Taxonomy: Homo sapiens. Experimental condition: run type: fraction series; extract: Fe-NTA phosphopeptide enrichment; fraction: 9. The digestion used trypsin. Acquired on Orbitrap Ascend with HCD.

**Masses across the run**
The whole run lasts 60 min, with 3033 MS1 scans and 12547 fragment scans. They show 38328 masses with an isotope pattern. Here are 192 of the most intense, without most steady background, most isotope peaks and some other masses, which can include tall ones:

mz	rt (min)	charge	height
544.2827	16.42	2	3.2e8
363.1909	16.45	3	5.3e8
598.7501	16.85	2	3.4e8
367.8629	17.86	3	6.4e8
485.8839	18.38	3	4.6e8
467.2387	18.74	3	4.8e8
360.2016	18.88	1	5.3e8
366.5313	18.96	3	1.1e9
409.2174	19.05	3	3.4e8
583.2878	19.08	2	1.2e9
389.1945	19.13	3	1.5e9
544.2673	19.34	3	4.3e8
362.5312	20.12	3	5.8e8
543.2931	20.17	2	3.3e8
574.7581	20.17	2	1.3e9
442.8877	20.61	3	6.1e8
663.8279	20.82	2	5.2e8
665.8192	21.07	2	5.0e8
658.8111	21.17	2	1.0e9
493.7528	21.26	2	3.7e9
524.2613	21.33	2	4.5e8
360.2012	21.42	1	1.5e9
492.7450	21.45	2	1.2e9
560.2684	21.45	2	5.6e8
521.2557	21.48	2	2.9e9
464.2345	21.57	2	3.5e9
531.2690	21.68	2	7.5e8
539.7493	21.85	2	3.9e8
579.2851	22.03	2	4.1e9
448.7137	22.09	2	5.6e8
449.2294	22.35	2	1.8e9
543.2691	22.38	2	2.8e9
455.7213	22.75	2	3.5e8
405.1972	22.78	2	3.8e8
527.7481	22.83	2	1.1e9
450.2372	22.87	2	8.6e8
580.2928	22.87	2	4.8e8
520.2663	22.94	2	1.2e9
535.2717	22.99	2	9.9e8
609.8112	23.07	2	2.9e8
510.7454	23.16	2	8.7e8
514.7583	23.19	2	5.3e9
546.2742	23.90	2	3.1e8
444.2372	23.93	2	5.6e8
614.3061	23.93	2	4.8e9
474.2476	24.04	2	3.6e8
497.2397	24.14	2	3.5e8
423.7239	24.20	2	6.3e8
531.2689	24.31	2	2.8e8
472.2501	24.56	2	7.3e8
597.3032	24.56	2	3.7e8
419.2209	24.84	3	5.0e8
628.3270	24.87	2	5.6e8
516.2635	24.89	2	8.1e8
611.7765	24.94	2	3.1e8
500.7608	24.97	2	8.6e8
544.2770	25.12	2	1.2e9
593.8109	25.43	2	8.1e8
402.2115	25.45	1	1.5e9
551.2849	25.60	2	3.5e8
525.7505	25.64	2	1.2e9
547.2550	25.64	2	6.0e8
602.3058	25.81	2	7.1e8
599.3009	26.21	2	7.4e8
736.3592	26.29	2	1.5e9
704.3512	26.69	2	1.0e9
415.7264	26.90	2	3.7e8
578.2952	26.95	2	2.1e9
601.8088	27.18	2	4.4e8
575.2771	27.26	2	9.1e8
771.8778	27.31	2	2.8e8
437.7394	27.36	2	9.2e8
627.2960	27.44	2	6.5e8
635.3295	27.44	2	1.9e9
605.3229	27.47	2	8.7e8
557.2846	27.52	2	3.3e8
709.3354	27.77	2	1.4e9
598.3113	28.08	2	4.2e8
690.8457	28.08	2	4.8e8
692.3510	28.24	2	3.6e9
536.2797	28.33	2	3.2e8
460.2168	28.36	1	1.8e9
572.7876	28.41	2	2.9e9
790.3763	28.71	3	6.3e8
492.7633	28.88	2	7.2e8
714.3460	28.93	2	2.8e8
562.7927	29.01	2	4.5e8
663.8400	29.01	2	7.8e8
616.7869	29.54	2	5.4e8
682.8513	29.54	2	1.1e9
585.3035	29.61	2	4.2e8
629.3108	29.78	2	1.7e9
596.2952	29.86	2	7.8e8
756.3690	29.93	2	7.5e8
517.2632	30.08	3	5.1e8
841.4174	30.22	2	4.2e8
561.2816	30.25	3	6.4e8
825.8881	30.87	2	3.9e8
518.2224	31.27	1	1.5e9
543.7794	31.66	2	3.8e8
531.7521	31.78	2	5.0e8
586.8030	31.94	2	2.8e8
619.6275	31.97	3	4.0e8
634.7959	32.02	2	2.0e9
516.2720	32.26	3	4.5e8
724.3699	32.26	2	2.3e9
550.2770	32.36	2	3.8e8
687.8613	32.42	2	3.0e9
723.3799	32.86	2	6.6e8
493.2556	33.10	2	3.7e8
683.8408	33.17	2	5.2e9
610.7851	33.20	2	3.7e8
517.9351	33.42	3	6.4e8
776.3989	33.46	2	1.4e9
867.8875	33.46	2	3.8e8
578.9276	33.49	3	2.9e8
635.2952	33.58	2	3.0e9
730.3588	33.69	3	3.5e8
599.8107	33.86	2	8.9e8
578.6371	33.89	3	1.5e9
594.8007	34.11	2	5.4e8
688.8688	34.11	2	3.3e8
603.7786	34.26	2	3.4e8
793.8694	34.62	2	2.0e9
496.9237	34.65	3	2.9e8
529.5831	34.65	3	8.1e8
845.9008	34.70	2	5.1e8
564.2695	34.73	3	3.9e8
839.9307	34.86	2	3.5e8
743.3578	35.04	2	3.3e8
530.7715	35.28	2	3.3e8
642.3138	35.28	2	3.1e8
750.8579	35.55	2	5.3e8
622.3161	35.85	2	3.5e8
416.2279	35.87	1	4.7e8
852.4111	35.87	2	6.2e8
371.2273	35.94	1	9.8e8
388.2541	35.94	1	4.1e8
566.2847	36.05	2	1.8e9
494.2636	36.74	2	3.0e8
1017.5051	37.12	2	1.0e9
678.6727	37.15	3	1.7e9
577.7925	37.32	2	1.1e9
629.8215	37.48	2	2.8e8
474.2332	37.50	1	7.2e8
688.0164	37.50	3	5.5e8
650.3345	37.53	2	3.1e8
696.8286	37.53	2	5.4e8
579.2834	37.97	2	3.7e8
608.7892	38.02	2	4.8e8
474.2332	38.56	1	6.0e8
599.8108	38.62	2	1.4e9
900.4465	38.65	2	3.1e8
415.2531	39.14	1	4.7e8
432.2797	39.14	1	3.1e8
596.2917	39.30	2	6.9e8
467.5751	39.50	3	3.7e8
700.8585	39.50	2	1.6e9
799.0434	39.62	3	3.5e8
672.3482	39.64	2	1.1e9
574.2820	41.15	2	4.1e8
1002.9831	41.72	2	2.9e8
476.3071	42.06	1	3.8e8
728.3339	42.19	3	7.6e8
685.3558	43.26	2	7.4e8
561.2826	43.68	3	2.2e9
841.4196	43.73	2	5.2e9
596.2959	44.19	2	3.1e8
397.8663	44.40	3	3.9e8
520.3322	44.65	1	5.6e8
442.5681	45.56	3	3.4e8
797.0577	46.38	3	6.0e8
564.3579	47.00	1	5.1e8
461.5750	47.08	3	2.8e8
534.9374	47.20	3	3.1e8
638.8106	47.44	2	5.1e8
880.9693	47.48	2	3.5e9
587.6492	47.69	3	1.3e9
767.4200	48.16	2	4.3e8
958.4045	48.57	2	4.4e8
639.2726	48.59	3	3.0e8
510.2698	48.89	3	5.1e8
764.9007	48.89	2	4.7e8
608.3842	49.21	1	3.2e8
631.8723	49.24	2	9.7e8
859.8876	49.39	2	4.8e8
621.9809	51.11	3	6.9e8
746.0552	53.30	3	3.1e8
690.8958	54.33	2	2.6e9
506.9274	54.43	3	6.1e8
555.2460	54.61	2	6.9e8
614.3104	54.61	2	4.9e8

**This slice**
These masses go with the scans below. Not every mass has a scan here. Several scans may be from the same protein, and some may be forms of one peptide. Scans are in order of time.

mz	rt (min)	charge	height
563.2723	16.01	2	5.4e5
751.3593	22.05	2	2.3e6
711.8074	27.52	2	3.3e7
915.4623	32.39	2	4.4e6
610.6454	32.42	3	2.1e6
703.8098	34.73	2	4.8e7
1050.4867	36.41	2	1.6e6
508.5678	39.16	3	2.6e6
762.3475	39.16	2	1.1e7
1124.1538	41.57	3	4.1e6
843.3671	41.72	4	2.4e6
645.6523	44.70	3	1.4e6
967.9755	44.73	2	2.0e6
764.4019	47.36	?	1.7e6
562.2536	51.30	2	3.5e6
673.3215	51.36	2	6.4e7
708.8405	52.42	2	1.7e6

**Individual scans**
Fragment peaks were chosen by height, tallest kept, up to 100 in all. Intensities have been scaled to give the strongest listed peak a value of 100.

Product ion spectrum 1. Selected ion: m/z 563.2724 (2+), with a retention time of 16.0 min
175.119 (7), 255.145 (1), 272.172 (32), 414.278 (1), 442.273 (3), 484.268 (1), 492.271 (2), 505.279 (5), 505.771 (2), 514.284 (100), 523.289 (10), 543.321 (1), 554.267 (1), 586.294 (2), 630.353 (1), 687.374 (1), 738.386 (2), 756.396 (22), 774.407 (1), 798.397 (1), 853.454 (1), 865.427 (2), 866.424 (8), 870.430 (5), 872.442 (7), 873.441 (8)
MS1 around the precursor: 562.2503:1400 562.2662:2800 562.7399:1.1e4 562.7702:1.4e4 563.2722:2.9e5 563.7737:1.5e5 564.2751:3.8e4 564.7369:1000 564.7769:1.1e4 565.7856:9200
Proposed peptide: (tmtpro)-HTSGS(ph)PR, 99%
Source protein: CDK5 and ABL1 enzyme substrate 2 (CABLES2, Q9BTV7)
Assignments: 175.119 [y1], 255.145 [y2-NH3], 272.172 [y2], 414.278 [a1], 442.273 [b1], 514.284 [parent-H3PO4++], 543.321 [b2], 554.267 [parent-H2O++], 586.294 [y6-H3PO4], 630.353 [b3], 687.374 [b4], 756.396 [b5-H3PO4], 853.454 [b6-H3PO4]

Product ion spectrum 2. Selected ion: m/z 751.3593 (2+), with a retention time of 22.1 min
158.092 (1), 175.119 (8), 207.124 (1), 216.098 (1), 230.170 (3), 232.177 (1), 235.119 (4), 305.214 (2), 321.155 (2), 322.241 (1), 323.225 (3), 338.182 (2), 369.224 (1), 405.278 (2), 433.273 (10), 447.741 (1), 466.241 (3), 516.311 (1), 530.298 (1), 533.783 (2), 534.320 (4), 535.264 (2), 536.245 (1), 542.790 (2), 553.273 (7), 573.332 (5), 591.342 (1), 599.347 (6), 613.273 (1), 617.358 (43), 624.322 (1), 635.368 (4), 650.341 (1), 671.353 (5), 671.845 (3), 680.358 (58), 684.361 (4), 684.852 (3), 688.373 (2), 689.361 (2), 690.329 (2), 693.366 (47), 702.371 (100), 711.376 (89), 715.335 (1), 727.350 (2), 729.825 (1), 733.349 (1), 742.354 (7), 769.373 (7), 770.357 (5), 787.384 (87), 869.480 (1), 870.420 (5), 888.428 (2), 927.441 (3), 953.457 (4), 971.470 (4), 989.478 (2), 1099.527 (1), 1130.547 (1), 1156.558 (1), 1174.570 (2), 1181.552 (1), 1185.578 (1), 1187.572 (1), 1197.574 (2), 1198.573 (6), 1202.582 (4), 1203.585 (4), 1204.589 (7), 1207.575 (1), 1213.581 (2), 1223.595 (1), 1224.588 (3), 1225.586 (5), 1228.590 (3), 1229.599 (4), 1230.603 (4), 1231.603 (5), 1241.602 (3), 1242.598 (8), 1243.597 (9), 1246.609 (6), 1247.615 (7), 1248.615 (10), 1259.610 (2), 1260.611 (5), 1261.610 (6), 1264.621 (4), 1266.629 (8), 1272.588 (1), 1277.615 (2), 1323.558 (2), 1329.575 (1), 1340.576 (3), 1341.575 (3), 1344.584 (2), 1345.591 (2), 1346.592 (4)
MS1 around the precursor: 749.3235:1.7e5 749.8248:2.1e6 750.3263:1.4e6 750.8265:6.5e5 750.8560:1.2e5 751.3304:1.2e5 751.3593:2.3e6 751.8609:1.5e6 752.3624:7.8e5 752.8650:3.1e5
Proposed peptide: (tmtpro)-QTT(ph)PHSQYR, 98%
Source protein: Pleckstrin homology domain-containing family O member 1 (PLEKHO1, Q53GL0)
Assignments: 158.092 [y1-NH3], 175.119 [y1], 207.124 [internal-PH-CO], 216.098 [internal-SQ], 235.119 [internal-PH], 305.214 [tag ion], 321.155 [y2-NH3], 338.182 [y2], 405.278 [a1], 433.273 [b1], 466.241 [y3], 516.311 [b2-H2O], 533.783 [b7-H3PO4++], 534.320 [b2], 535.264 [y4-H2O], 536.245 [y4-NH3], 553.273 [y4], 613.273 [internal-PHSQY], 617.358 [b3-H3PO4], 690.329 [y5], 702.371 [parent-H3PO4++], 715.335 [b3], 742.354 [parent-H2O++], 769.373 [y6-H2O], 770.357 [y6-NH3], 787.384 [y6], 870.420 [y7-H3PO4], 971.470 [y8-H3PO4]

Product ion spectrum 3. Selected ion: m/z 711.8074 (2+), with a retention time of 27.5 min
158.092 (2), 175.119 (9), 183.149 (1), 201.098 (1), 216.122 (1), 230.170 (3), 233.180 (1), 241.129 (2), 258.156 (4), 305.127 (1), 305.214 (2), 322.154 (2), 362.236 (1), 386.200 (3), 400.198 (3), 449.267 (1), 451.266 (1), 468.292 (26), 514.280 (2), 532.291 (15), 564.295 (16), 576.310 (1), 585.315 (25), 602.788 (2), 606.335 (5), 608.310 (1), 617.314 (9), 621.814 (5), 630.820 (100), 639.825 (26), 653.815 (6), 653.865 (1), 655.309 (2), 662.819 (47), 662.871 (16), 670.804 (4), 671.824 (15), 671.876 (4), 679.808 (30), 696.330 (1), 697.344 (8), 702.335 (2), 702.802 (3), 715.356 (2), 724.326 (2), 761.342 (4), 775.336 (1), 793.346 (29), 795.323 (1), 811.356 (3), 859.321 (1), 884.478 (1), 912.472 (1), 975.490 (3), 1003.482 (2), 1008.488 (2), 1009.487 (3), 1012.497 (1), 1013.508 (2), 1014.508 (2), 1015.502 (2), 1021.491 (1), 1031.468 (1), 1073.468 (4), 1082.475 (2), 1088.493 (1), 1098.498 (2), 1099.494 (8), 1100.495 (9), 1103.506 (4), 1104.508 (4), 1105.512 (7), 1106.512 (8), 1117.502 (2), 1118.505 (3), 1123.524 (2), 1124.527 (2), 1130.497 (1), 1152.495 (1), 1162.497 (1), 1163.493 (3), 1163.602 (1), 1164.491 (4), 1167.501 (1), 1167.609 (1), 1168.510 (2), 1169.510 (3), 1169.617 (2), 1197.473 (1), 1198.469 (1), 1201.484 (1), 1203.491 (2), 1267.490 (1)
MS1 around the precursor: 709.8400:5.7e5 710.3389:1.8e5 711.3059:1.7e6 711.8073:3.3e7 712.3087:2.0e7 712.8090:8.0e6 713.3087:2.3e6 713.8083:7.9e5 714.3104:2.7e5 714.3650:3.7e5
Proposed peptide: (tmtpro)-GSDC(cam)S(ph)PIM(ox)R, 99%
Source protein: Syntabulin (SYBU, Q9NX95)
Assignments: 158.092 [y1-NH3], 175.119 [y1], 258.156 [y2-CH4SO], 305.127 [y2-NH3], 305.214 [tag ion], 322.154 [y2], 362.236 [b1], 449.267 [b2], 468.292 [y4-CH4SO], 514.280 [y4-H2O], 532.291 [y4], 564.295 [b3], 662.819 [parent-H3PO4++], 679.808 [parent-CH4SO++], 696.330 [a4], 702.802 [parent-H2O++], 724.326 [b4], 761.342 [y6-H3PO4], 793.346 [b5-H3PO4], 795.323 [y6-CH4SO], 859.321 [y6], 1003.482 [b7-H3PO4]

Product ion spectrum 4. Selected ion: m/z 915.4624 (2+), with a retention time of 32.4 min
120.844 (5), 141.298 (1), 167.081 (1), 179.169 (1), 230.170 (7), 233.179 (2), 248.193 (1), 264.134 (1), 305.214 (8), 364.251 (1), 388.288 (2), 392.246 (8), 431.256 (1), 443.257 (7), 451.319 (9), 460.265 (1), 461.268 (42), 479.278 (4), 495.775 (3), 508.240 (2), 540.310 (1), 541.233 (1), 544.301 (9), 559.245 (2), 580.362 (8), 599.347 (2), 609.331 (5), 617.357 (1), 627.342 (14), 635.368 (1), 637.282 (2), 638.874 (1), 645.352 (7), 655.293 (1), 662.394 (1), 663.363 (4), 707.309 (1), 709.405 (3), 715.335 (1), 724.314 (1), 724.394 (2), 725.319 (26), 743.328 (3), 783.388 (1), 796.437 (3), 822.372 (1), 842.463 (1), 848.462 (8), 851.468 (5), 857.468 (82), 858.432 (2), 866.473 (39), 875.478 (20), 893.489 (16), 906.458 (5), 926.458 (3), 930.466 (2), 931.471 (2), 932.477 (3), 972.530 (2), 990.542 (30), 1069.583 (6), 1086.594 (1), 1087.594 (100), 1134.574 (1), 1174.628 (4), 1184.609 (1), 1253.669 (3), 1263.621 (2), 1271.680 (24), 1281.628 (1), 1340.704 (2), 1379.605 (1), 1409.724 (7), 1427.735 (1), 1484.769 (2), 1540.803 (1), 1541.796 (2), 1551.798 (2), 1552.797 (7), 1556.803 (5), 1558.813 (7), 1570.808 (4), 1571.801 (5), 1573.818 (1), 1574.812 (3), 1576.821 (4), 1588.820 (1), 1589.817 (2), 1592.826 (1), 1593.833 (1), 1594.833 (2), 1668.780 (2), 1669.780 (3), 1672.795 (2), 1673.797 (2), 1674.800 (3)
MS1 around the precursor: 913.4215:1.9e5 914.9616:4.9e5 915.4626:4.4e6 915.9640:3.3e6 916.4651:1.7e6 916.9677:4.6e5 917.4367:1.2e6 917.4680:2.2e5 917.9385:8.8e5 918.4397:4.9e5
Proposed peptide: (tmtpro)-SS(ph)PSPPPSEEK(tmtpro), 99%
Source protein: Sorting nexin-11 (SNX11, Q9Y5W9)
Assignments: 305.214 [tag ion], 364.251 [a1], 392.246 [b1], 451.319 [y1], 461.268 [b2-H3PO4], 495.775 [y6++], 508.240 [internal-PPPSE], 541.233 [b2-H2O], 544.301 [y7++], 559.245 [b2], 580.362 [y2], 627.342 [y9-H2O++], 637.282 [internal-PPPSEE], 645.352 [b4-H3PO4], 709.405 [y3], 715.335 [a4], 725.319 [b4-H2O], 743.328 [b4], 796.437 [y4], 822.372 [b5-H2O], 866.473 [parent-H3PO4++], 875.478 [y5-H2O], 893.489 [y5], 906.458 [parent-H2O++], 972.530 [y6-H2O], 990.542 [y6], 1069.583 [y7-H2O], 1087.594 [y7], 1174.628 [y8], 1253.669 [y9-H2O], 1271.680 [y9], 1281.628 [b10-H3PO4], 1340.704 [y10-H3PO4], 1379.605 [b10]

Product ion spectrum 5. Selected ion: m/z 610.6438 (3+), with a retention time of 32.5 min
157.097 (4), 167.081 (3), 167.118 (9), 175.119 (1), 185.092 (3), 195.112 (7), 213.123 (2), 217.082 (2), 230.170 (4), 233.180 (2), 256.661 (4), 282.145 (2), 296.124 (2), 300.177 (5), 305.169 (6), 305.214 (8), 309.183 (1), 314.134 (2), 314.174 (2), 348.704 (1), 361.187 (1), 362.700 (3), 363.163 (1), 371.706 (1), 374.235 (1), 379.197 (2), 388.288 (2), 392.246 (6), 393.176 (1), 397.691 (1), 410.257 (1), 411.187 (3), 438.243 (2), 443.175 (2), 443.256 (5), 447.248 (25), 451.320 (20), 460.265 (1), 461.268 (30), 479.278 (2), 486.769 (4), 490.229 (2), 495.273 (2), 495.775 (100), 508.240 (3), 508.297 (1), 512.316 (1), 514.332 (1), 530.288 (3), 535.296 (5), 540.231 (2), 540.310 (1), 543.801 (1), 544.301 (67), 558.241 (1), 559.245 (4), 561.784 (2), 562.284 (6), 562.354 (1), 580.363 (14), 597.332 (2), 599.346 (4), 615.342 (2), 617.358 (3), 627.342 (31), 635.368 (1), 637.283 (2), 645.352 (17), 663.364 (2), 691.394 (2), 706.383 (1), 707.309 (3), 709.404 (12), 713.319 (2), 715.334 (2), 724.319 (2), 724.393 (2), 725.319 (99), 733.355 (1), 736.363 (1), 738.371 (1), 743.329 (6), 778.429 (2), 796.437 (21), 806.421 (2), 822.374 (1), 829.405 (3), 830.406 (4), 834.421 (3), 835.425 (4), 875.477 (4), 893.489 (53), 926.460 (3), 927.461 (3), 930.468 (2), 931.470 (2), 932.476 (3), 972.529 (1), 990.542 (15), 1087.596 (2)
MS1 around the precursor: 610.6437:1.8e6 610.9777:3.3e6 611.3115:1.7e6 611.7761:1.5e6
Same neutral mass as scan 4, at another charge and at about the same time. The peaks in common include scan 4's y2, y3, y4, y5, y6, y6++, y7 and y7++.
Proposed peptide: (tmtpro)-SS(ph)PSPPPSEEK(tmtpro), 90%; alternatively (tmtpro)-SSPS(ph)PPPSEEK(tmtpro), 5%
Source protein: Sorting nexin-11 (SNX11, Q9Y5W9)
Assignments for the first candidate: 157.097 [internal-PS-CO], 167.081 [internal-PS-H2O], 167.118 [internal-PP-CO], 185.092 [internal-PS], 195.112 [internal-PP], 217.082 [internal-SE], 282.145 [internal-PSP], 296.124 [internal-PSE-H2O], 305.214 [tag ion], 314.134 [internal-PSE], 379.197 [internal-PSPP], 392.246 [b1], 411.187 [internal-PPSE], 438.243 [y5-H2O++], 443.175 [internal-PSEE], 447.248 [y5++], 451.320 [y1], 461.268 [b2-H3PO4], 486.769 [y6-H2O++], 495.775 [y6++], 508.240 [internal-PPPSE], 535.296 [y7-H2O++], 540.231 [internal-PPSEE], 544.301 [y7++], 559.245 [b2], 562.354 [y2-H2O], 580.363 [y2], 627.342 [y9-H2O++], 637.283 [internal-PPPSEE], 645.352 [b4-H3PO4], 691.394 [y3-H2O], 709.404 [y3], 715.334 [a4], 725.319 [b4-H2O], 743.329 [b4], 778.429 [y4-H2O], 796.437 [y4], 822.374 [b5-H2O], 875.477 [y5-H2O], 893.489 [y5], 972.529 [y6-H2O], 990.542 [y6], 1087.596 [y7]

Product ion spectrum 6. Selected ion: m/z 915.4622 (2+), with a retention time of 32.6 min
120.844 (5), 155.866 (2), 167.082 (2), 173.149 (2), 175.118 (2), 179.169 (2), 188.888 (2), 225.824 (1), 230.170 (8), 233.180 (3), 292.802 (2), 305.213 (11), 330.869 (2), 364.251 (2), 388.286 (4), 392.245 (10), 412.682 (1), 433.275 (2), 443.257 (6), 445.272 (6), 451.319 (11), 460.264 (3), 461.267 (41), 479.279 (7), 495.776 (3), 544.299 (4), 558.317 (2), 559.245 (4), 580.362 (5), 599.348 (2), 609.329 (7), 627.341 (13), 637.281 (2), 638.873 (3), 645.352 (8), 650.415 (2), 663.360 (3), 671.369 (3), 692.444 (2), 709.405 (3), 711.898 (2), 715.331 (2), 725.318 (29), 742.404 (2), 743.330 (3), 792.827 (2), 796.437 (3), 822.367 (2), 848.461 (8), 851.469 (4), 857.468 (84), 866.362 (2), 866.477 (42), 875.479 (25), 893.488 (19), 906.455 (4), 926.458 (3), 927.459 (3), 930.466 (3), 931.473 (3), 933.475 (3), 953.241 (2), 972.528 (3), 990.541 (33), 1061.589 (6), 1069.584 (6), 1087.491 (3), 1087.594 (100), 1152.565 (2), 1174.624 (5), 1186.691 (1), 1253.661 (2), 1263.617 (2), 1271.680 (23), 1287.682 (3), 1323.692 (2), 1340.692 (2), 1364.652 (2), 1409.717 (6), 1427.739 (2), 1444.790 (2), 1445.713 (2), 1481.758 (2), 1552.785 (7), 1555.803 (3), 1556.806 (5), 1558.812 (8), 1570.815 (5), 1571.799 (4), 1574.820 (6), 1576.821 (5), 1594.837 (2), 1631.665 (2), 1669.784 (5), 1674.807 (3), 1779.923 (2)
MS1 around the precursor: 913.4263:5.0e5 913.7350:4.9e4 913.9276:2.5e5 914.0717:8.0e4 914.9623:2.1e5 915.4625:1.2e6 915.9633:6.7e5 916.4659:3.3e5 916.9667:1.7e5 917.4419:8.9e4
The same neutral mass as scan 5, at another charge and at about the same time. Recurring here: that scan's y2, y3, y4, y5, y6, y6++, y7 and y7++.
Proposed peptide: (tmtpro)-SS(ph)PSPPPSEEK(tmtpro), 99%
Source protein: Sorting nexin-11 (SNX11, Q9Y5W9)
Assignments: 305.213 [tag ion], 364.251 [a1], 392.245 [b1], 451.319 [y1], 461.267 [b2-H3PO4], 495.776 [y6++], 544.299 [y7++], 558.317 [b3-H3PO4], 559.245 [b2], 580.362 [y2], 627.341 [y9-H2O++], 637.281 [internal-PPPSEE], 645.352 [b4-H3PO4], 709.405 [y3], 715.331 [a4], 725.318 [b4-H2O], 742.404 [b5-H3PO4], 743.330 [b4], 796.437 [y4], 822.367 [b5-H2O], 866.477 [parent-H3PO4++], 875.479 [y5-H2O], 893.488 [y5], 906.455 [parent-H2O++], 972.528 [y6-H2O], 990.541 [y6], 1069.584 [y7-H2O], 1087.594 [y7], 1174.624 [y8], 1253.661 [y9-H2O], 1271.680 [y9], 1340.692 [y10-H3PO4]

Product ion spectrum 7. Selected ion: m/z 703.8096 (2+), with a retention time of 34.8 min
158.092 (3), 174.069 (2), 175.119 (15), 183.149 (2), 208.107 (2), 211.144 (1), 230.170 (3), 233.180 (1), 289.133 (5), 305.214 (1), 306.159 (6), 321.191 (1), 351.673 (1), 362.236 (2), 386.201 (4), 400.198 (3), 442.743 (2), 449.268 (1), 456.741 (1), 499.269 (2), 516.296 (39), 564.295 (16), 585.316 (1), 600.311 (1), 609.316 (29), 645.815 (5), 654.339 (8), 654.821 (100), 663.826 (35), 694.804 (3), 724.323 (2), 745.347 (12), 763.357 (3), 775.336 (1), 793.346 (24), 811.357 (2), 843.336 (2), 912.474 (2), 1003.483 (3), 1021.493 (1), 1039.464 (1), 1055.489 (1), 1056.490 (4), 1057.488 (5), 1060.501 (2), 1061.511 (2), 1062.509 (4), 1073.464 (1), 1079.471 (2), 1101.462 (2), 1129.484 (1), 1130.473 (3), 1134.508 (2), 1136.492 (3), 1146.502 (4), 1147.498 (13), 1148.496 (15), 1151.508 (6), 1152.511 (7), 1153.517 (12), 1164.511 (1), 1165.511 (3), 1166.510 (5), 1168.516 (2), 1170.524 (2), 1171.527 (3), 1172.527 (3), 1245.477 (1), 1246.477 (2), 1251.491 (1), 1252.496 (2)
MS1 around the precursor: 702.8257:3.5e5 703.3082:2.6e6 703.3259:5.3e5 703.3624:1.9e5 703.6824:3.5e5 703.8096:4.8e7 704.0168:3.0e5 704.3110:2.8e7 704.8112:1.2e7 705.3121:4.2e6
Against scan 3, the neutral mass is about 16.00 Da lighter. Shared peaks include that scan's b1, b2, b3, b4 and y1. Moved by the same mass: that scan's y2 to 306.159, y4 to 516.296.
Proposed peptide: (tmtpro)-GSDC(cam)S(ph)PIMR, 99%
Source protein: Syntabulin (SYBU, Q9NX95)
Assignments: 158.092 [y1-NH3], 175.119 [y1], 183.149 [internal-PI-CO], 211.144 [internal-PI], 289.133 [y2-NH3], 305.214 [tag ion], 306.159 [y2], 362.236 [b1], 449.268 [b2], 499.269 [y4-NH3], 516.296 [y4], 564.295 [b3], 585.316 [y5-H3PO4], 654.821 [parent-H3PO4++], 694.804 [parent-H2O++], 724.323 [b4], 745.347 [y6-H3PO4], 793.346 [b5-H3PO4], 1003.483 [b7-H3PO4], 1073.464 [a7], 1101.462 [b7]

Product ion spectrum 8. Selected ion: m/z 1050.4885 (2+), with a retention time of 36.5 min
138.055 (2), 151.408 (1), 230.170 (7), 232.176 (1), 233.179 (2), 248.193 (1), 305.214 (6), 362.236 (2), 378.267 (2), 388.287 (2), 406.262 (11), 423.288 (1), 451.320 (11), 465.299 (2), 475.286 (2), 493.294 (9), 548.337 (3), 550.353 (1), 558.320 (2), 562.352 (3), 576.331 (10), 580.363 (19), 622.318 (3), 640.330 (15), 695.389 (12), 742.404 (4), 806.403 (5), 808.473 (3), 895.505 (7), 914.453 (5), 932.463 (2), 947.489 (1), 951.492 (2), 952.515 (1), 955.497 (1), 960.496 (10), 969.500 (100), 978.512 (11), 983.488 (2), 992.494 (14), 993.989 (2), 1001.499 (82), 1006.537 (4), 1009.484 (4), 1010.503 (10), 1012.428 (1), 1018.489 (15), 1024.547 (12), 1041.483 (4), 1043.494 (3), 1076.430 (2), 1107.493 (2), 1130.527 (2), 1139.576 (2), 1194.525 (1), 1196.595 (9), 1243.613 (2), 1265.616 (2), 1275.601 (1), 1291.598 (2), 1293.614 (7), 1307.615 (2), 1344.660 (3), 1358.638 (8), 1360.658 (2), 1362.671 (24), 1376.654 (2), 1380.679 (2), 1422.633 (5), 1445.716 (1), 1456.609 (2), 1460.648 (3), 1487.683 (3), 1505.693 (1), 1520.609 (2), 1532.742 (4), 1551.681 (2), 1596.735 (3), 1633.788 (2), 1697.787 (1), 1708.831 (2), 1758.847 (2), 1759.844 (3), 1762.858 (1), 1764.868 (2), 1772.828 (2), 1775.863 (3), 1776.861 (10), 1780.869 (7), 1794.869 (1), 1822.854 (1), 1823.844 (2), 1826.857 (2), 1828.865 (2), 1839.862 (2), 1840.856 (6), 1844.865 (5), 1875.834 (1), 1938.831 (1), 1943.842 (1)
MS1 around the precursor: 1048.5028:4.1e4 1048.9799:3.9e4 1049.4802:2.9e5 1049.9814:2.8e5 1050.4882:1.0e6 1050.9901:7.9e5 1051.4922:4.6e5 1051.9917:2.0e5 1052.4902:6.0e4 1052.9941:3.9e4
Proposed peptide: (tmtpro)-TSM(ox)PS(ph)GDESIDEK(tmtpro), 99%
Source protein: DNA excision repair protein ERCC-6 (ERCC6, Q03468)
Assignments: 305.214 [tag ion], 378.267 [a1], 406.262 [b1], 451.320 [y1], 465.299 [a2], 475.286 [b2-H2O], 493.294 [b2], 562.352 [y2-H2O], 576.331 [b3-CH4SO], 580.363 [y2], 622.318 [b3-H2O], 640.330 [b3], 695.389 [y3], 806.403 [b5-H3PO4], 808.473 [y4], 895.505 [y5], 1001.499 [parent-H3PO4++], 1006.537 [y6-H2O], 1012.428 [b7-CH4SO], 1018.489 [parent-CH4SO++], 1024.547 [y6], 1041.483 [parent-H2O++], 1076.430 [b7], 1107.493 [b8-H3PO4], 1139.576 [y7], 1194.525 [b9-H3PO4], 1196.595 [y8], 1265.616 [y9-H3PO4], 1307.615 [b10-H3PO4], 1362.671 [y10-H3PO4], 1422.633 [b11-H3PO4], 1456.609 [b11-CH4SO], 1460.648 [y10], 1520.609 [b11], 1551.681 [b12-H3PO4], 1596.735 [y12-H3PO4]

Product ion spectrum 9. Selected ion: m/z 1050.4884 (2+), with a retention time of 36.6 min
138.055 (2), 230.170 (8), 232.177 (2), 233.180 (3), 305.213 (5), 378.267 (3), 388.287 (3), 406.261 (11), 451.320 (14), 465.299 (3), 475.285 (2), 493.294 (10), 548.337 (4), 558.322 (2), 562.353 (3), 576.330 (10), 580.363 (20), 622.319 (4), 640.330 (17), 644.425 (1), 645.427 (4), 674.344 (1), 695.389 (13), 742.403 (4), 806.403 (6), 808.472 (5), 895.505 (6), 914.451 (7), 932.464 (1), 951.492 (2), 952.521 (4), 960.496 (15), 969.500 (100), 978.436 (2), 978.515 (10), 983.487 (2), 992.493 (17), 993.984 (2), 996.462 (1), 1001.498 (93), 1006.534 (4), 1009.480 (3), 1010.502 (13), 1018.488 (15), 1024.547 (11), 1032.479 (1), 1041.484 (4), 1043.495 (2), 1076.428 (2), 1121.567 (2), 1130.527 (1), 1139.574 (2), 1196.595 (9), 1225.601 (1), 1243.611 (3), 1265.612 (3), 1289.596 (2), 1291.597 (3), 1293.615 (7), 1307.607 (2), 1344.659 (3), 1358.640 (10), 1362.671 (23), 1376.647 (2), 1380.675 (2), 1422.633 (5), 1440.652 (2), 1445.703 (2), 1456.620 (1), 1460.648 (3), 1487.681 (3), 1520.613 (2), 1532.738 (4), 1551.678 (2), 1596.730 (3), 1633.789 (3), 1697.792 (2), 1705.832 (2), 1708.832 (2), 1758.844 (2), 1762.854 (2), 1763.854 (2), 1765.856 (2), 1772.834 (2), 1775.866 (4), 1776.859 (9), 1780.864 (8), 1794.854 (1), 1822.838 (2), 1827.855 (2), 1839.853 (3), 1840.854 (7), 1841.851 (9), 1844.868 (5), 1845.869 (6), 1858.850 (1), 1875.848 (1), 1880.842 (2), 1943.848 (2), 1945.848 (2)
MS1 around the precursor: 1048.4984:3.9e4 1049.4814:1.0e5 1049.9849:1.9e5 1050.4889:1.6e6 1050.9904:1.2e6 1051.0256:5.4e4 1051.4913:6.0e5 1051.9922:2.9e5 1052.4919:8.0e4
The same precursor as scan 8 and at about the same time. Shared peaks include scan 8's y2, y3, y4, y5, y6, y7, y8 and y10.
Proposed peptide: (tmtpro)-TSM(ox)PS(ph)GDESIDEK(tmtpro), 99%
Source protein: DNA excision repair protein ERCC-6 (ERCC6, Q03468)
Assignments: 305.213 [tag ion], 378.267 [a1], 406.261 [b1], 451.320 [y1], 465.299 [a2], 475.285 [b2-H2O], 493.294 [b2], 562.353 [y2-H2O], 576.330 [b3-CH4SO], 580.363 [y2], 622.319 [b3-H2O], 640.330 [b3], 695.389 [y3], 806.403 [b5-H3PO4], 808.472 [y4], 895.505 [y5], 1001.498 [parent-H3PO4++], 1006.534 [y6-H2O], 1018.488 [parent-CH4SO++], 1024.547 [y6], 1041.484 [parent-H2O++], 1076.428 [b7], 1121.567 [y7-H2O], 1139.574 [y7], 1196.595 [y8], 1265.612 [y9-H3PO4], 1307.607 [b10-H3PO4], 1362.671 [y10-H3PO4], 1422.633 [b11-H3PO4], 1456.620 [b11-CH4SO], 1460.648 [y10], 1520.613 [b11], 1551.678 [b12-H3PO4], 1596.730 [y12-H3PO4]

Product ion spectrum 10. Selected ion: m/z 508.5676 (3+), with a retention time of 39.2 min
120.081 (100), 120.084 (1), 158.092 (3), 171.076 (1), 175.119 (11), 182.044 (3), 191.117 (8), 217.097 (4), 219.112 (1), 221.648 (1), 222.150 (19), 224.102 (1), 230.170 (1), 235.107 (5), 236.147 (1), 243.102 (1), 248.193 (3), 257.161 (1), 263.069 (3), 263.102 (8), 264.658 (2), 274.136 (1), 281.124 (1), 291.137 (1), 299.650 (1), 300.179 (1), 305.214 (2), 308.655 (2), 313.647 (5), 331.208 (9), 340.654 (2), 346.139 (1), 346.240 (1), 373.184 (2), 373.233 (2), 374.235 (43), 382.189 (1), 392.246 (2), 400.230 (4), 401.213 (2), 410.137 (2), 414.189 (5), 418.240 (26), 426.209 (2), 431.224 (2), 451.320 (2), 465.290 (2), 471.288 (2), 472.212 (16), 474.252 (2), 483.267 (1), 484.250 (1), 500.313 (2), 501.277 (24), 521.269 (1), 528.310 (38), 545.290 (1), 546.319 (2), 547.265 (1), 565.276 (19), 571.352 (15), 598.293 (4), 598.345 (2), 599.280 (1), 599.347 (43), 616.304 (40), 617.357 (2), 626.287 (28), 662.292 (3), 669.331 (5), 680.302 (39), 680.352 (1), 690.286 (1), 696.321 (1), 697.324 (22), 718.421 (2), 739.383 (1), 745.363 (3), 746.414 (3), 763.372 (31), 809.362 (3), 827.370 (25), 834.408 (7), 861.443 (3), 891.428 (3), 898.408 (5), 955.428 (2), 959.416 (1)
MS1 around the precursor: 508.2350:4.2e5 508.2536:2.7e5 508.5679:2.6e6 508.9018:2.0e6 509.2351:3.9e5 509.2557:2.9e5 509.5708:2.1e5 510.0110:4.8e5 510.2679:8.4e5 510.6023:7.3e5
Proposed peptide: (tmtpro)-S(ph)PGAFDM(ox)SGVR, 99%
Source protein: Epsin-1 (EPN1, Q9Y6I3)
Assignments: 120.081 [imm. F], 158.092 [y1-NH3], 175.119 [y1], 191.117 [internal-AF-CO], 219.112 [internal-AF], 235.107 [internal-FD-CO], 257.161 [y2-NH3], 263.069 [internal-DM(ox)], 263.102 [internal-FD], 274.136 [y5-H2O++], 305.214 [tag ion], 308.655 [y6-CH4SO++], 331.208 [y3], 340.654 [y6++], 373.184 [internal-PGAF], 382.189 [y7-CH4SO++], 400.230 [y4-H2O], 401.213 [y4-NH3], 410.137 [internal-FDM(ox)], 414.189 [y7++], 418.240 [y4], 471.288 [b2-H3PO4], 472.212 [b1], 501.277 [y5-CH4SO], 528.310 [b3-H3PO4], 547.265 [y5-H2O], 565.276 [y5], 598.293 [a3], 599.347 [b4-H3PO4], 616.304 [y6-CH4SO], 626.287 [b3], 662.292 [y6-H2O], 669.331 [a4], 680.302 [y6], 697.324 [b4], 746.414 [b5-H3PO4], 763.372 [y7-CH4SO], 809.362 [y7-H2O], 827.370 [y7], 834.408 [y8-CH4SO], 861.443 [b6-H3PO4], 891.428 [y9-CH4SO], 898.408 [y8], 955.428 [y9], 959.416 [b6]

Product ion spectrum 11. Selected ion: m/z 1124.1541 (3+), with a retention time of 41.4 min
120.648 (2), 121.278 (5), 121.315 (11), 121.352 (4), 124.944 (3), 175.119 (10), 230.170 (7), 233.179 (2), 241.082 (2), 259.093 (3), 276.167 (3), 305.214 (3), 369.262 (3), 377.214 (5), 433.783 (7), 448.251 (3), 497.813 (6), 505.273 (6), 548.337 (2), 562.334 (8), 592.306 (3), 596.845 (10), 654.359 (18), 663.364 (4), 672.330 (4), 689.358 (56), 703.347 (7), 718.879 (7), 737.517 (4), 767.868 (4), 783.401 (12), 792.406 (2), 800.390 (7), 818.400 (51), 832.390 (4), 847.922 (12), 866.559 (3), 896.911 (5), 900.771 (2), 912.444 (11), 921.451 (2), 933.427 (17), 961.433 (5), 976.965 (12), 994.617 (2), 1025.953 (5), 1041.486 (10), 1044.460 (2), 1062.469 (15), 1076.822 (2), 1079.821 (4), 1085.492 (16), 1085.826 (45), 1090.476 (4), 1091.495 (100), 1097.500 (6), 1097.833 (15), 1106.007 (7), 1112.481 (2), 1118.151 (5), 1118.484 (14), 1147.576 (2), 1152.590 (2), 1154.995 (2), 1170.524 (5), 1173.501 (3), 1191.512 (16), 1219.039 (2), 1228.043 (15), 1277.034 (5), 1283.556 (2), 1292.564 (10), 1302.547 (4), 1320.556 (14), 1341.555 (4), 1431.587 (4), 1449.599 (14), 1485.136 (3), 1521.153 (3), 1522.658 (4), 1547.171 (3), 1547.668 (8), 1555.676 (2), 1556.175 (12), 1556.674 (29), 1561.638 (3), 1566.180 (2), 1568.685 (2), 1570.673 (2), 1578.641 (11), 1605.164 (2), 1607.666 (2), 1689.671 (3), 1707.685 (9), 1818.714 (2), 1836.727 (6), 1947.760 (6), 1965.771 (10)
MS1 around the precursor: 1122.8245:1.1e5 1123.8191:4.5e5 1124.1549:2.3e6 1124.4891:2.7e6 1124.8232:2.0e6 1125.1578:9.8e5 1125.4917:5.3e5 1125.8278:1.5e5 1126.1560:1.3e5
Proposed peptide: (tmtpro)-K(tmtpro)EQES(ph)DEEEEEEEEDEPSGATTR, 99%
Source protein: Biorientation of chromosomes in cell division protein 1-like 1 (BOD1L1, Q8NFC6)
Assignments: 175.119 [y1], 241.082 [internal-EE-H2O], 259.093 [internal-EE], 276.167 [y2], 305.214 [tag ion], 369.262 [b1++], 377.214 [y3], 433.783 [b2++], 448.251 [y4], 497.813 [b3++], 505.273 [y5], 562.334 [b4++], 592.306 [y6], 596.845 [b5-H3PO4++], 654.359 [b6-H3PO4++], 672.330 [y7-NH3], 689.358 [y7], 703.347 [b6++], 718.879 [b7-H3PO4++], 737.517 [b1], 767.868 [b7++], 783.401 [b8-H3PO4++], 800.390 [y8-H2O], 818.400 [y8], 832.390 [b8++], 847.922 [b9-H3PO4++], 866.559 [b2], 896.911 [b9++], 912.444 [b10-H3PO4++], 933.427 [y9], 961.433 [b10++], 976.965 [b11-H3PO4++], 994.617 [b3], 1025.953 [b11++], 1041.486 [b12-H3PO4++], 1044.460 [y10-H2O], 1062.469 [y10], 1090.476 [b12++], 1091.495 [parent-H3PO4+++], 1106.007 [b13-H3PO4++], 1118.151 [parent-H2O+++], 1118.484 [parent-NH3+++], 1154.995 [b13++], 1170.524 [b14-H3PO4++], 1173.501 [y11-H2O], 1191.512 [y11], 1228.043 [b15-H3PO4++], 1277.034 [b15++], 1292.564 [b16-H3PO4++], 1302.547 [y12-H2O], 1320.556 [y12], 1341.555 [b16++], 1431.587 [y13-H2O], 1449.599 [y13], 1578.641 [y14], 1689.671 [y15-H2O], 1707.685 [y15], 1818.714 [y16-H2O], 1836.727 [y16], 1947.760 [y17-H2O], 1965.771 [y17]

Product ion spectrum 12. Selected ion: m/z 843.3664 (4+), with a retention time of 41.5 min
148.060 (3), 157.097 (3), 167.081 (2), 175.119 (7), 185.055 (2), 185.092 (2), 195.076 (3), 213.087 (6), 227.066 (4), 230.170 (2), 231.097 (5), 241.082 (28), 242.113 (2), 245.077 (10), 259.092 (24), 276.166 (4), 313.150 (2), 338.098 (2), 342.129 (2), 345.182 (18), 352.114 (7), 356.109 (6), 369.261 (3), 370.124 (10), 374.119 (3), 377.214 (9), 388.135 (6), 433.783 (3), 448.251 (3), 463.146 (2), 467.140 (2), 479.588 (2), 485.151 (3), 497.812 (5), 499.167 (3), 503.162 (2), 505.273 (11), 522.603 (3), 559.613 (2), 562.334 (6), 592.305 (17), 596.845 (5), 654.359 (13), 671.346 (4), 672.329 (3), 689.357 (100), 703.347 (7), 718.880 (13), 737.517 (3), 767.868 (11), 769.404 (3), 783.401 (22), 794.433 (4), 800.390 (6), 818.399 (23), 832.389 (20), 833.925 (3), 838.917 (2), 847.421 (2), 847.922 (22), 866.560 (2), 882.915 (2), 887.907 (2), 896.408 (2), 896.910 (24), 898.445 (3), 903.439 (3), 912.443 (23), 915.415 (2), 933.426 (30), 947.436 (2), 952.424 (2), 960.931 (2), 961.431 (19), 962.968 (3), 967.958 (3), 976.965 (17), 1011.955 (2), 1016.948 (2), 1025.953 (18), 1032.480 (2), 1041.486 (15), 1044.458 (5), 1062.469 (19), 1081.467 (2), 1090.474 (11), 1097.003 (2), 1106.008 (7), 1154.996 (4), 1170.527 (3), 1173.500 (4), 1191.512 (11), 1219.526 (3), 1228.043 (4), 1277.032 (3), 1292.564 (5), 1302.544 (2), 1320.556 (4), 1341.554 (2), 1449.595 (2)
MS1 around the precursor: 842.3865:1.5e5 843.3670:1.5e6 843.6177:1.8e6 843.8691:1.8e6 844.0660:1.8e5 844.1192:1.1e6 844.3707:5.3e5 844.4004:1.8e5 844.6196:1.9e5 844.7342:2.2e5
Same neutral mass as scan 11, in a different charge state and at about the same time. Shared peaks include that scan's y6, y7, y8, y9, y10, y11, y12 and y13.
Proposed peptide: (tmtpro)-K(tmtpro)EQES(ph)DEEEEEEEEDEPSGATTR, 99%
Source protein: Biorientation of chromosomes in cell division protein 1-like 1 (BOD1L1, Q8NFC6)
Assignments: 157.097 [internal-PS-CO], 167.081 [internal-PS-H2O], 175.119 [y1], 185.092 [internal-PS], 227.066 [internal-DE-H2O], 231.097 [internal-EE-CO], 241.082 [internal-EE-H2O], 242.113 [internal-PSG], 245.077 [internal-DE], 259.092 [internal-EE], 276.166 [y2], 313.150 [internal-PSGA], 342.129 [internal-DEP], 345.182 [y7++], 356.109 [internal-DEE-H2O], 369.261 [b1++], 370.124 [internal-EEE-H2O], 374.119 [internal-DEE], 377.214 [y3], 388.135 [internal-EEE], 433.783 [b2++], 448.251 [y4], 497.812 [b3++], 503.162 [internal-DEEE], 505.273 [y5], 562.334 [b4++], 592.305 [y6], 596.845 [b5-H3PO4++], 654.359 [b6-H3PO4++], 671.346 [y7-H2O], 672.329 [y7-NH3], 689.357 [y7], 703.347 [b6++], 718.880 [b7-H3PO4++], 737.517 [b1], 767.868 [b7++], 783.401 [b8-H3PO4++], 800.390 [y8-H2O], 818.399 [y8], 832.389 [b8++], 847.922 [b9-H3PO4++], 866.560 [b2], 887.907 [b9-H2O++], 896.910 [b9++], 912.443 [b10-H3PO4++], 915.415 [y9-H2O], 933.426 [y9], 952.424 [b10-H2O++], 961.431 [b10++], 976.965 [b11-H3PO4++], 1016.948 [b11-H2O++], 1025.953 [b11++], 1041.486 [b12-H3PO4++], 1044.458 [y10-H2O], 1062.469 [y10], 1081.467 [b12-H2O++], 1090.474 [b12++], 1106.008 [b13-H3PO4++], 1154.996 [b13++], 1170.527 [b14-H3PO4++], 1173.500 [y11-H2O], 1191.512 [y11], 1219.526 [b14++], 1228.043 [b15-H3PO4++], 1277.032 [b15++], 1292.564 [b16-H3PO4++], 1302.544 [y12-H2O], 1320.556 [y12], 1341.554 [b16++], 1449.595 [y13]

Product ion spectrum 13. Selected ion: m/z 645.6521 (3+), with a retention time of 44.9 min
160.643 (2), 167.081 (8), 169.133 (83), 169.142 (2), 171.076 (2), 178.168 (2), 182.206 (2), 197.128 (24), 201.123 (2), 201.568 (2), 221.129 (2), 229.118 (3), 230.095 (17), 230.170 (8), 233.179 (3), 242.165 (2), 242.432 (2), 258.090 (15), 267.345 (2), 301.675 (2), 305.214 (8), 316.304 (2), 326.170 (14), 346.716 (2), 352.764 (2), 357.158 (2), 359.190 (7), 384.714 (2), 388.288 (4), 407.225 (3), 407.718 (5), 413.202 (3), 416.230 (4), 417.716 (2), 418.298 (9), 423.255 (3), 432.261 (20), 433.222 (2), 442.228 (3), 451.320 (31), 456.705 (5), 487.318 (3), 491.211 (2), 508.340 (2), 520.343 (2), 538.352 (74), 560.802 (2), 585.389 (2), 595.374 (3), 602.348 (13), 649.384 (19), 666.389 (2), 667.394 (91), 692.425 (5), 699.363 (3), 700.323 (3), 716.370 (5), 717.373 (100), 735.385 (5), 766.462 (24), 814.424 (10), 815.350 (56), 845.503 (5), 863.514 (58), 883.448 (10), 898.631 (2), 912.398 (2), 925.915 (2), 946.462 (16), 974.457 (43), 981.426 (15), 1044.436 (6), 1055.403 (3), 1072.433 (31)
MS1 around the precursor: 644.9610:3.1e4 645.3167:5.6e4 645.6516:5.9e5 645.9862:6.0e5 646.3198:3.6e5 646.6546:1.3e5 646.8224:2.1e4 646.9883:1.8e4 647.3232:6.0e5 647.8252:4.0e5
Proposed peptide: (tmtpro)-LS(ph)DDPC(cam)PVESK(tmtpro), 99%
Source protein: Mediator of RNA polymerase II transcription subunit 14 (MED14, O60244)
Assignments: 169.133 [internal-PV-CO], 197.128 [internal-PV], 201.123 [internal-VE-CO], 229.118 [internal-VE], 230.095 [internal-PC(cam)-CO], 258.090 [internal-PC(cam)], 305.214 [tag ion], 326.170 [internal-PVE], 357.158 [internal-C(cam)PV], 413.202 [internal-PVES], 418.298 [b1], 423.255 [y5-H2O++], 432.261 [y5++], 451.320 [y1], 487.318 [b2-H3PO4], 520.343 [y2-H2O], 538.352 [y2], 560.802 [y7++], 602.348 [b3-H3PO4], 649.384 [y3-H2O], 667.394 [y3], 700.323 [b3], 717.373 [b4-H3PO4], 766.462 [y4], 814.424 [b5-H3PO4], 815.350 [b4], 845.503 [y5-H2O], 863.514 [y5], 912.398 [b5], 974.457 [b6-H3PO4], 1044.436 [a6], 1072.433 [b6]

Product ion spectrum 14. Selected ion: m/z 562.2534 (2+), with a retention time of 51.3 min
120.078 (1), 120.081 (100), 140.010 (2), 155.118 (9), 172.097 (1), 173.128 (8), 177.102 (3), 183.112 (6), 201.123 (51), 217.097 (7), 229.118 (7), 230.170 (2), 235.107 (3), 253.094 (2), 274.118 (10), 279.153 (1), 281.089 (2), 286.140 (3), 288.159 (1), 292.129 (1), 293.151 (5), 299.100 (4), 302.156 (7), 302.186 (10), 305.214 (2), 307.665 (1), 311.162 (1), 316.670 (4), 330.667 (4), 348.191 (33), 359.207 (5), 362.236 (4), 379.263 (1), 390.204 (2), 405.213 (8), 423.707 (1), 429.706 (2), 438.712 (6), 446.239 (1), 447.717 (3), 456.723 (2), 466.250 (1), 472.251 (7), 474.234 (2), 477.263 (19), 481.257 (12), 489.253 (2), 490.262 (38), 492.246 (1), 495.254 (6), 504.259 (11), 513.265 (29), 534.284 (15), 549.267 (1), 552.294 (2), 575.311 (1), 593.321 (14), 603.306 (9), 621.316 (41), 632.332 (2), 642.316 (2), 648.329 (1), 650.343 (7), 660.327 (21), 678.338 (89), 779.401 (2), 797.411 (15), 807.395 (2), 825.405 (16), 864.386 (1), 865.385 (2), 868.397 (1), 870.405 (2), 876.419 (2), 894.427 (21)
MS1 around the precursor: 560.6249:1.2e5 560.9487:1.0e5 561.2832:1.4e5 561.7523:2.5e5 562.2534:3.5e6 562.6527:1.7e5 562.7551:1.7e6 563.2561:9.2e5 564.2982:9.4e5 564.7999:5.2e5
Proposed peptide: (tmtpro)-GDGSGFS(ph)L, 99%
Source protein: Partitioning defective 6 homolog alpha (PARD6A, Q9NPB6)
Assignments: 120.081 [imm. F], 201.123 [y2-H3PO4], 274.118 [internal-SGF-H2O], 281.089 [y2-H2O], 292.129 [internal-SGF], 299.100 [y2], 305.214 [tag ion], 348.191 [y3-H3PO4], 362.236 [b1], 405.213 [y4-H3PO4], 477.263 [b2], 492.246 [y5-H3PO4], 513.265 [parent-H3PO4++], 534.284 [b3], 549.267 [y6-H3PO4], 593.321 [a4], 603.306 [b4-H2O], 621.316 [b4], 650.343 [a5], 660.327 [b5-H2O], 678.338 [b5], 797.411 [a6], 807.395 [b6-H2O], 825.405 [b6], 894.427 [b7-H3PO4]

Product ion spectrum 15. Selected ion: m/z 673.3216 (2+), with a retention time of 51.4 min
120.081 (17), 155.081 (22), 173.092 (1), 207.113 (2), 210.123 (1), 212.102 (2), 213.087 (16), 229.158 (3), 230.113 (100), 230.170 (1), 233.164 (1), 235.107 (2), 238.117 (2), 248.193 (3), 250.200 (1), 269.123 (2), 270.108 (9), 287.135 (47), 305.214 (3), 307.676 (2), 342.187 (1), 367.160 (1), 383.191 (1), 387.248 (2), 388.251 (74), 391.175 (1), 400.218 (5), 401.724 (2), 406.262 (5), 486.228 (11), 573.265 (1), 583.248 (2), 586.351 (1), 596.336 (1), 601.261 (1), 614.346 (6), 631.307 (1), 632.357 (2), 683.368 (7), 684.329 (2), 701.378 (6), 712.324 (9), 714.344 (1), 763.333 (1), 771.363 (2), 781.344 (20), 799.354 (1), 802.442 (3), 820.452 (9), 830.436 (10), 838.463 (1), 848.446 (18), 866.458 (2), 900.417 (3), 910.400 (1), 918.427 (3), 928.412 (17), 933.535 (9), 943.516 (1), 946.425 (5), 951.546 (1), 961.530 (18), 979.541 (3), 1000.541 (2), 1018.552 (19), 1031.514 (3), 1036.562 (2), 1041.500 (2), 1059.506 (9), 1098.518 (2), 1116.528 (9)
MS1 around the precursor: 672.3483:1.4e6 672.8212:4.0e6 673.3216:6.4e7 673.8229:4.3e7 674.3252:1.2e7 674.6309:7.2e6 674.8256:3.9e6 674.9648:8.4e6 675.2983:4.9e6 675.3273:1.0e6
Proposed peptide: (tmtpro)-T(ph)PESFLGPN, 99%
Source protein: Epsin-1 (EPN1, Q9Y6I3) (or a close relative)
Assignments: 120.081 [imm. F], 155.081 [internal-GP], 207.113 [internal-SF-CO], 212.102 [y2-H2O], 213.087 [y2-NH3], 230.113 [y2], 235.107 [internal-SF], 269.123 [y3-H2O], 270.108 [y3-NH3], 287.135 [y3], 305.214 [tag ion], 383.191 [y4-NH3], 400.218 [y4], 486.228 [b1], 614.346 [b3-H3PO4], 631.307 [internal-PESFLG], 684.329 [a3], 701.378 [b4-H3PO4], 712.324 [b3], 771.363 [a4], 781.344 [b4-H2O], 799.354 [b4], 848.446 [b5-H3PO4], 918.427 [a5], 928.412 [b5-H2O], 946.425 [b5], 961.530 [b6-H3PO4], 1018.552 [b7-H3PO4], 1031.514 [a6], 1041.500 [b6-H2O], 1059.506 [b6], 1098.518 [b7-H2O], 1116.528 [b7]

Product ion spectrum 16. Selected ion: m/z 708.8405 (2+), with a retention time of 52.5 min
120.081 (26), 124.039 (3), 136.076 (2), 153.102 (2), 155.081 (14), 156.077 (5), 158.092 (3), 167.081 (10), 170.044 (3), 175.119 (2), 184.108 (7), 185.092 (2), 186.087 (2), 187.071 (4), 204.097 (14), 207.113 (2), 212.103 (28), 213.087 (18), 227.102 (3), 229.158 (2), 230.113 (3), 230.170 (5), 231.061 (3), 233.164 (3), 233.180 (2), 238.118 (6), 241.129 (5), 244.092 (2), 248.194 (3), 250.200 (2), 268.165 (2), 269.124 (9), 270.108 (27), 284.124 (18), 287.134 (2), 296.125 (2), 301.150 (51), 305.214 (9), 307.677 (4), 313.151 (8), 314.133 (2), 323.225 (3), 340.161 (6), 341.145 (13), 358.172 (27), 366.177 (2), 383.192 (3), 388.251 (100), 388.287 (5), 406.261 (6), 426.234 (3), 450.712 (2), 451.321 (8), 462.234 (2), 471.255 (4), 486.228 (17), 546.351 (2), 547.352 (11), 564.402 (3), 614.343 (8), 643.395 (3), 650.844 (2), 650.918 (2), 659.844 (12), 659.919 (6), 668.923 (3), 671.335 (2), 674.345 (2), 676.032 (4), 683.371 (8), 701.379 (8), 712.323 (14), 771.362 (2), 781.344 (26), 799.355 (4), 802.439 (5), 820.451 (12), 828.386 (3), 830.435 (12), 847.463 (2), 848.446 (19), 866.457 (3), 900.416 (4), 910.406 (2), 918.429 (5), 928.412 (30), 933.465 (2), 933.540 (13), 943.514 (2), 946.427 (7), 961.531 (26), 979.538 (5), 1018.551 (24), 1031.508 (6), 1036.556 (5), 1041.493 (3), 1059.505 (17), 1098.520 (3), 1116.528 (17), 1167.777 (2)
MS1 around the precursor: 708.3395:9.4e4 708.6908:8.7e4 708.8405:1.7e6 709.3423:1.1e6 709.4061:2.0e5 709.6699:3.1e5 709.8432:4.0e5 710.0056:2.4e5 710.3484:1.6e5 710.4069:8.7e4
Against scan 15, the neutral mass is about 71.04 Da heavier. Shared peaks include that scan's b1, b3, b4, b5, b6 and b7. Shifted by that mass: scan 15's y2 to 301.150 (y3 here), y3 to 358.172 (y4 here), y4 to 471.255 (y5 here).
Proposed peptide: (tmtpro)-T(ph)PESFLGPNA, 99%
Source protein: Epsin-1 (EPN1, Q9Y6I3) (or a close relative)
Assignments: 120.081 [imm. F], 155.081 [internal-GP], 184.108 [internal-PN-CO], 186.087 [y2-H2O], 187.071 [y2-NH3], 204.097 [y2], 212.103 [internal-PN], 227.102 [internal-PE], 268.165 [internal-LGP], 269.124 [internal-GPN], 284.124 [y3-NH3], 296.125 [internal-PES-H2O], 301.150 [y3], 305.214 [tag ion], 314.133 [internal-PES], 340.161 [y4-H2O], 341.145 [y4-NH3], 358.172 [y4], 471.255 [y5], 486.228 [b1], 614.343 [b3-H3PO4], 701.379 [b4-H3PO4], 712.323 [b3], 771.362 [a4], 781.344 [b4-H2O], 799.355 [b4], 848.446 [b5-H3PO4], 918.429 [a5], 928.412 [b5-H2O], 946.427 [b5], 961.531 [b6-H3PO4], 1018.551 [b7-H3PO4], 1031.508 [a6], 1041.493 [b6-H2O], 1059.505 [b6], 1098.520 [b7-H2O], 1116.528 [b7]

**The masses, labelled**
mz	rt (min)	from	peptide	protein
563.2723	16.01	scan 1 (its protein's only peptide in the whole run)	(tmtpro)-HTSGS(ph)PR	CABLES2 (rests on one peptide)
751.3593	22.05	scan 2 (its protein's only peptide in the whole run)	(tmtpro)-QTT(ph)PHSQYR	PLEKHO1 (rests on one peptide)
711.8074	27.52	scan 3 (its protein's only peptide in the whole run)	(tmtpro)-GSDC(cam)S(ph)PIM(ox)R	SYBU (rests on one peptide)
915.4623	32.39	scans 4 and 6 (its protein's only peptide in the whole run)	(tmtpro)-SS(ph)PSPPPSEEK(tmtpro)	SNX11 (rests on one peptide)
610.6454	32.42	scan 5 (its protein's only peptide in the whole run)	(tmtpro)-SS(ph)PSPPPSEEK(tmtpro) (site uncertain)	SNX11 (rests on one peptide)
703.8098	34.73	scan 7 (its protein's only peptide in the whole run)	(tmtpro)-GSDC(cam)S(ph)PIMR	SYBU (rests on one peptide)
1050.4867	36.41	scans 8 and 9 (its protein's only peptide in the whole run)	(tmtpro)-TSM(ox)PS(ph)GDESIDEK(tmtpro)	ERCC6 (rests on one peptide)
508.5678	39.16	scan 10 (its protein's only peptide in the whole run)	(tmtpro)-S(ph)PGAFDM(ox)SGVR	EPN1 (rests on one peptide)
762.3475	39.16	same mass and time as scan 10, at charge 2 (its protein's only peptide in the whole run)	(tmtpro)-S(ph)PGAFDM(ox)SGVR	EPN1 (rests on one peptide)
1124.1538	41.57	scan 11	(tmtpro)-K(tmtpro)EQES(ph)DEEEEEEEEDEPSGATTR	BOD1L1
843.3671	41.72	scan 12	(tmtpro)-K(tmtpro)EQES(ph)DEEEEEEEEDEPSGATTR	BOD1L1
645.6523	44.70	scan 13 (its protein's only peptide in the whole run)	(tmtpro)-LS(ph)DDPC(cam)PVESK(tmtpro)	MED14 (rests on one peptide)
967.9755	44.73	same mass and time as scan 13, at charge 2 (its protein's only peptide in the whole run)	(tmtpro)-LS(ph)DDPC(cam)PVESK(tmtpro)	MED14 (rests on one peptide)
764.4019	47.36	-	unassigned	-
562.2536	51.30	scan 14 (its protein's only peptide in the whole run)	(tmtpro)-GDGSGFS(ph)L	PARD6A (rests on one peptide)
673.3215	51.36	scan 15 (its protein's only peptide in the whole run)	(tmtpro)-T(ph)PESFLGPN	EPN1 (or a close relative) (rests on one peptide)
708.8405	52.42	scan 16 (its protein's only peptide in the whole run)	(tmtpro)-T(ph)PESFLGPNA	EPN1 (or a close relative) (rests on one peptide)

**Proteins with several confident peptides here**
- Scans 10, 15 and 16: 3 peptides of Epsin-1 (EPN1, Q9Y6I3). These scans cover residues 435-445 and 470-479 of its 576 residues. 2 of the peptides could also come from a close relative.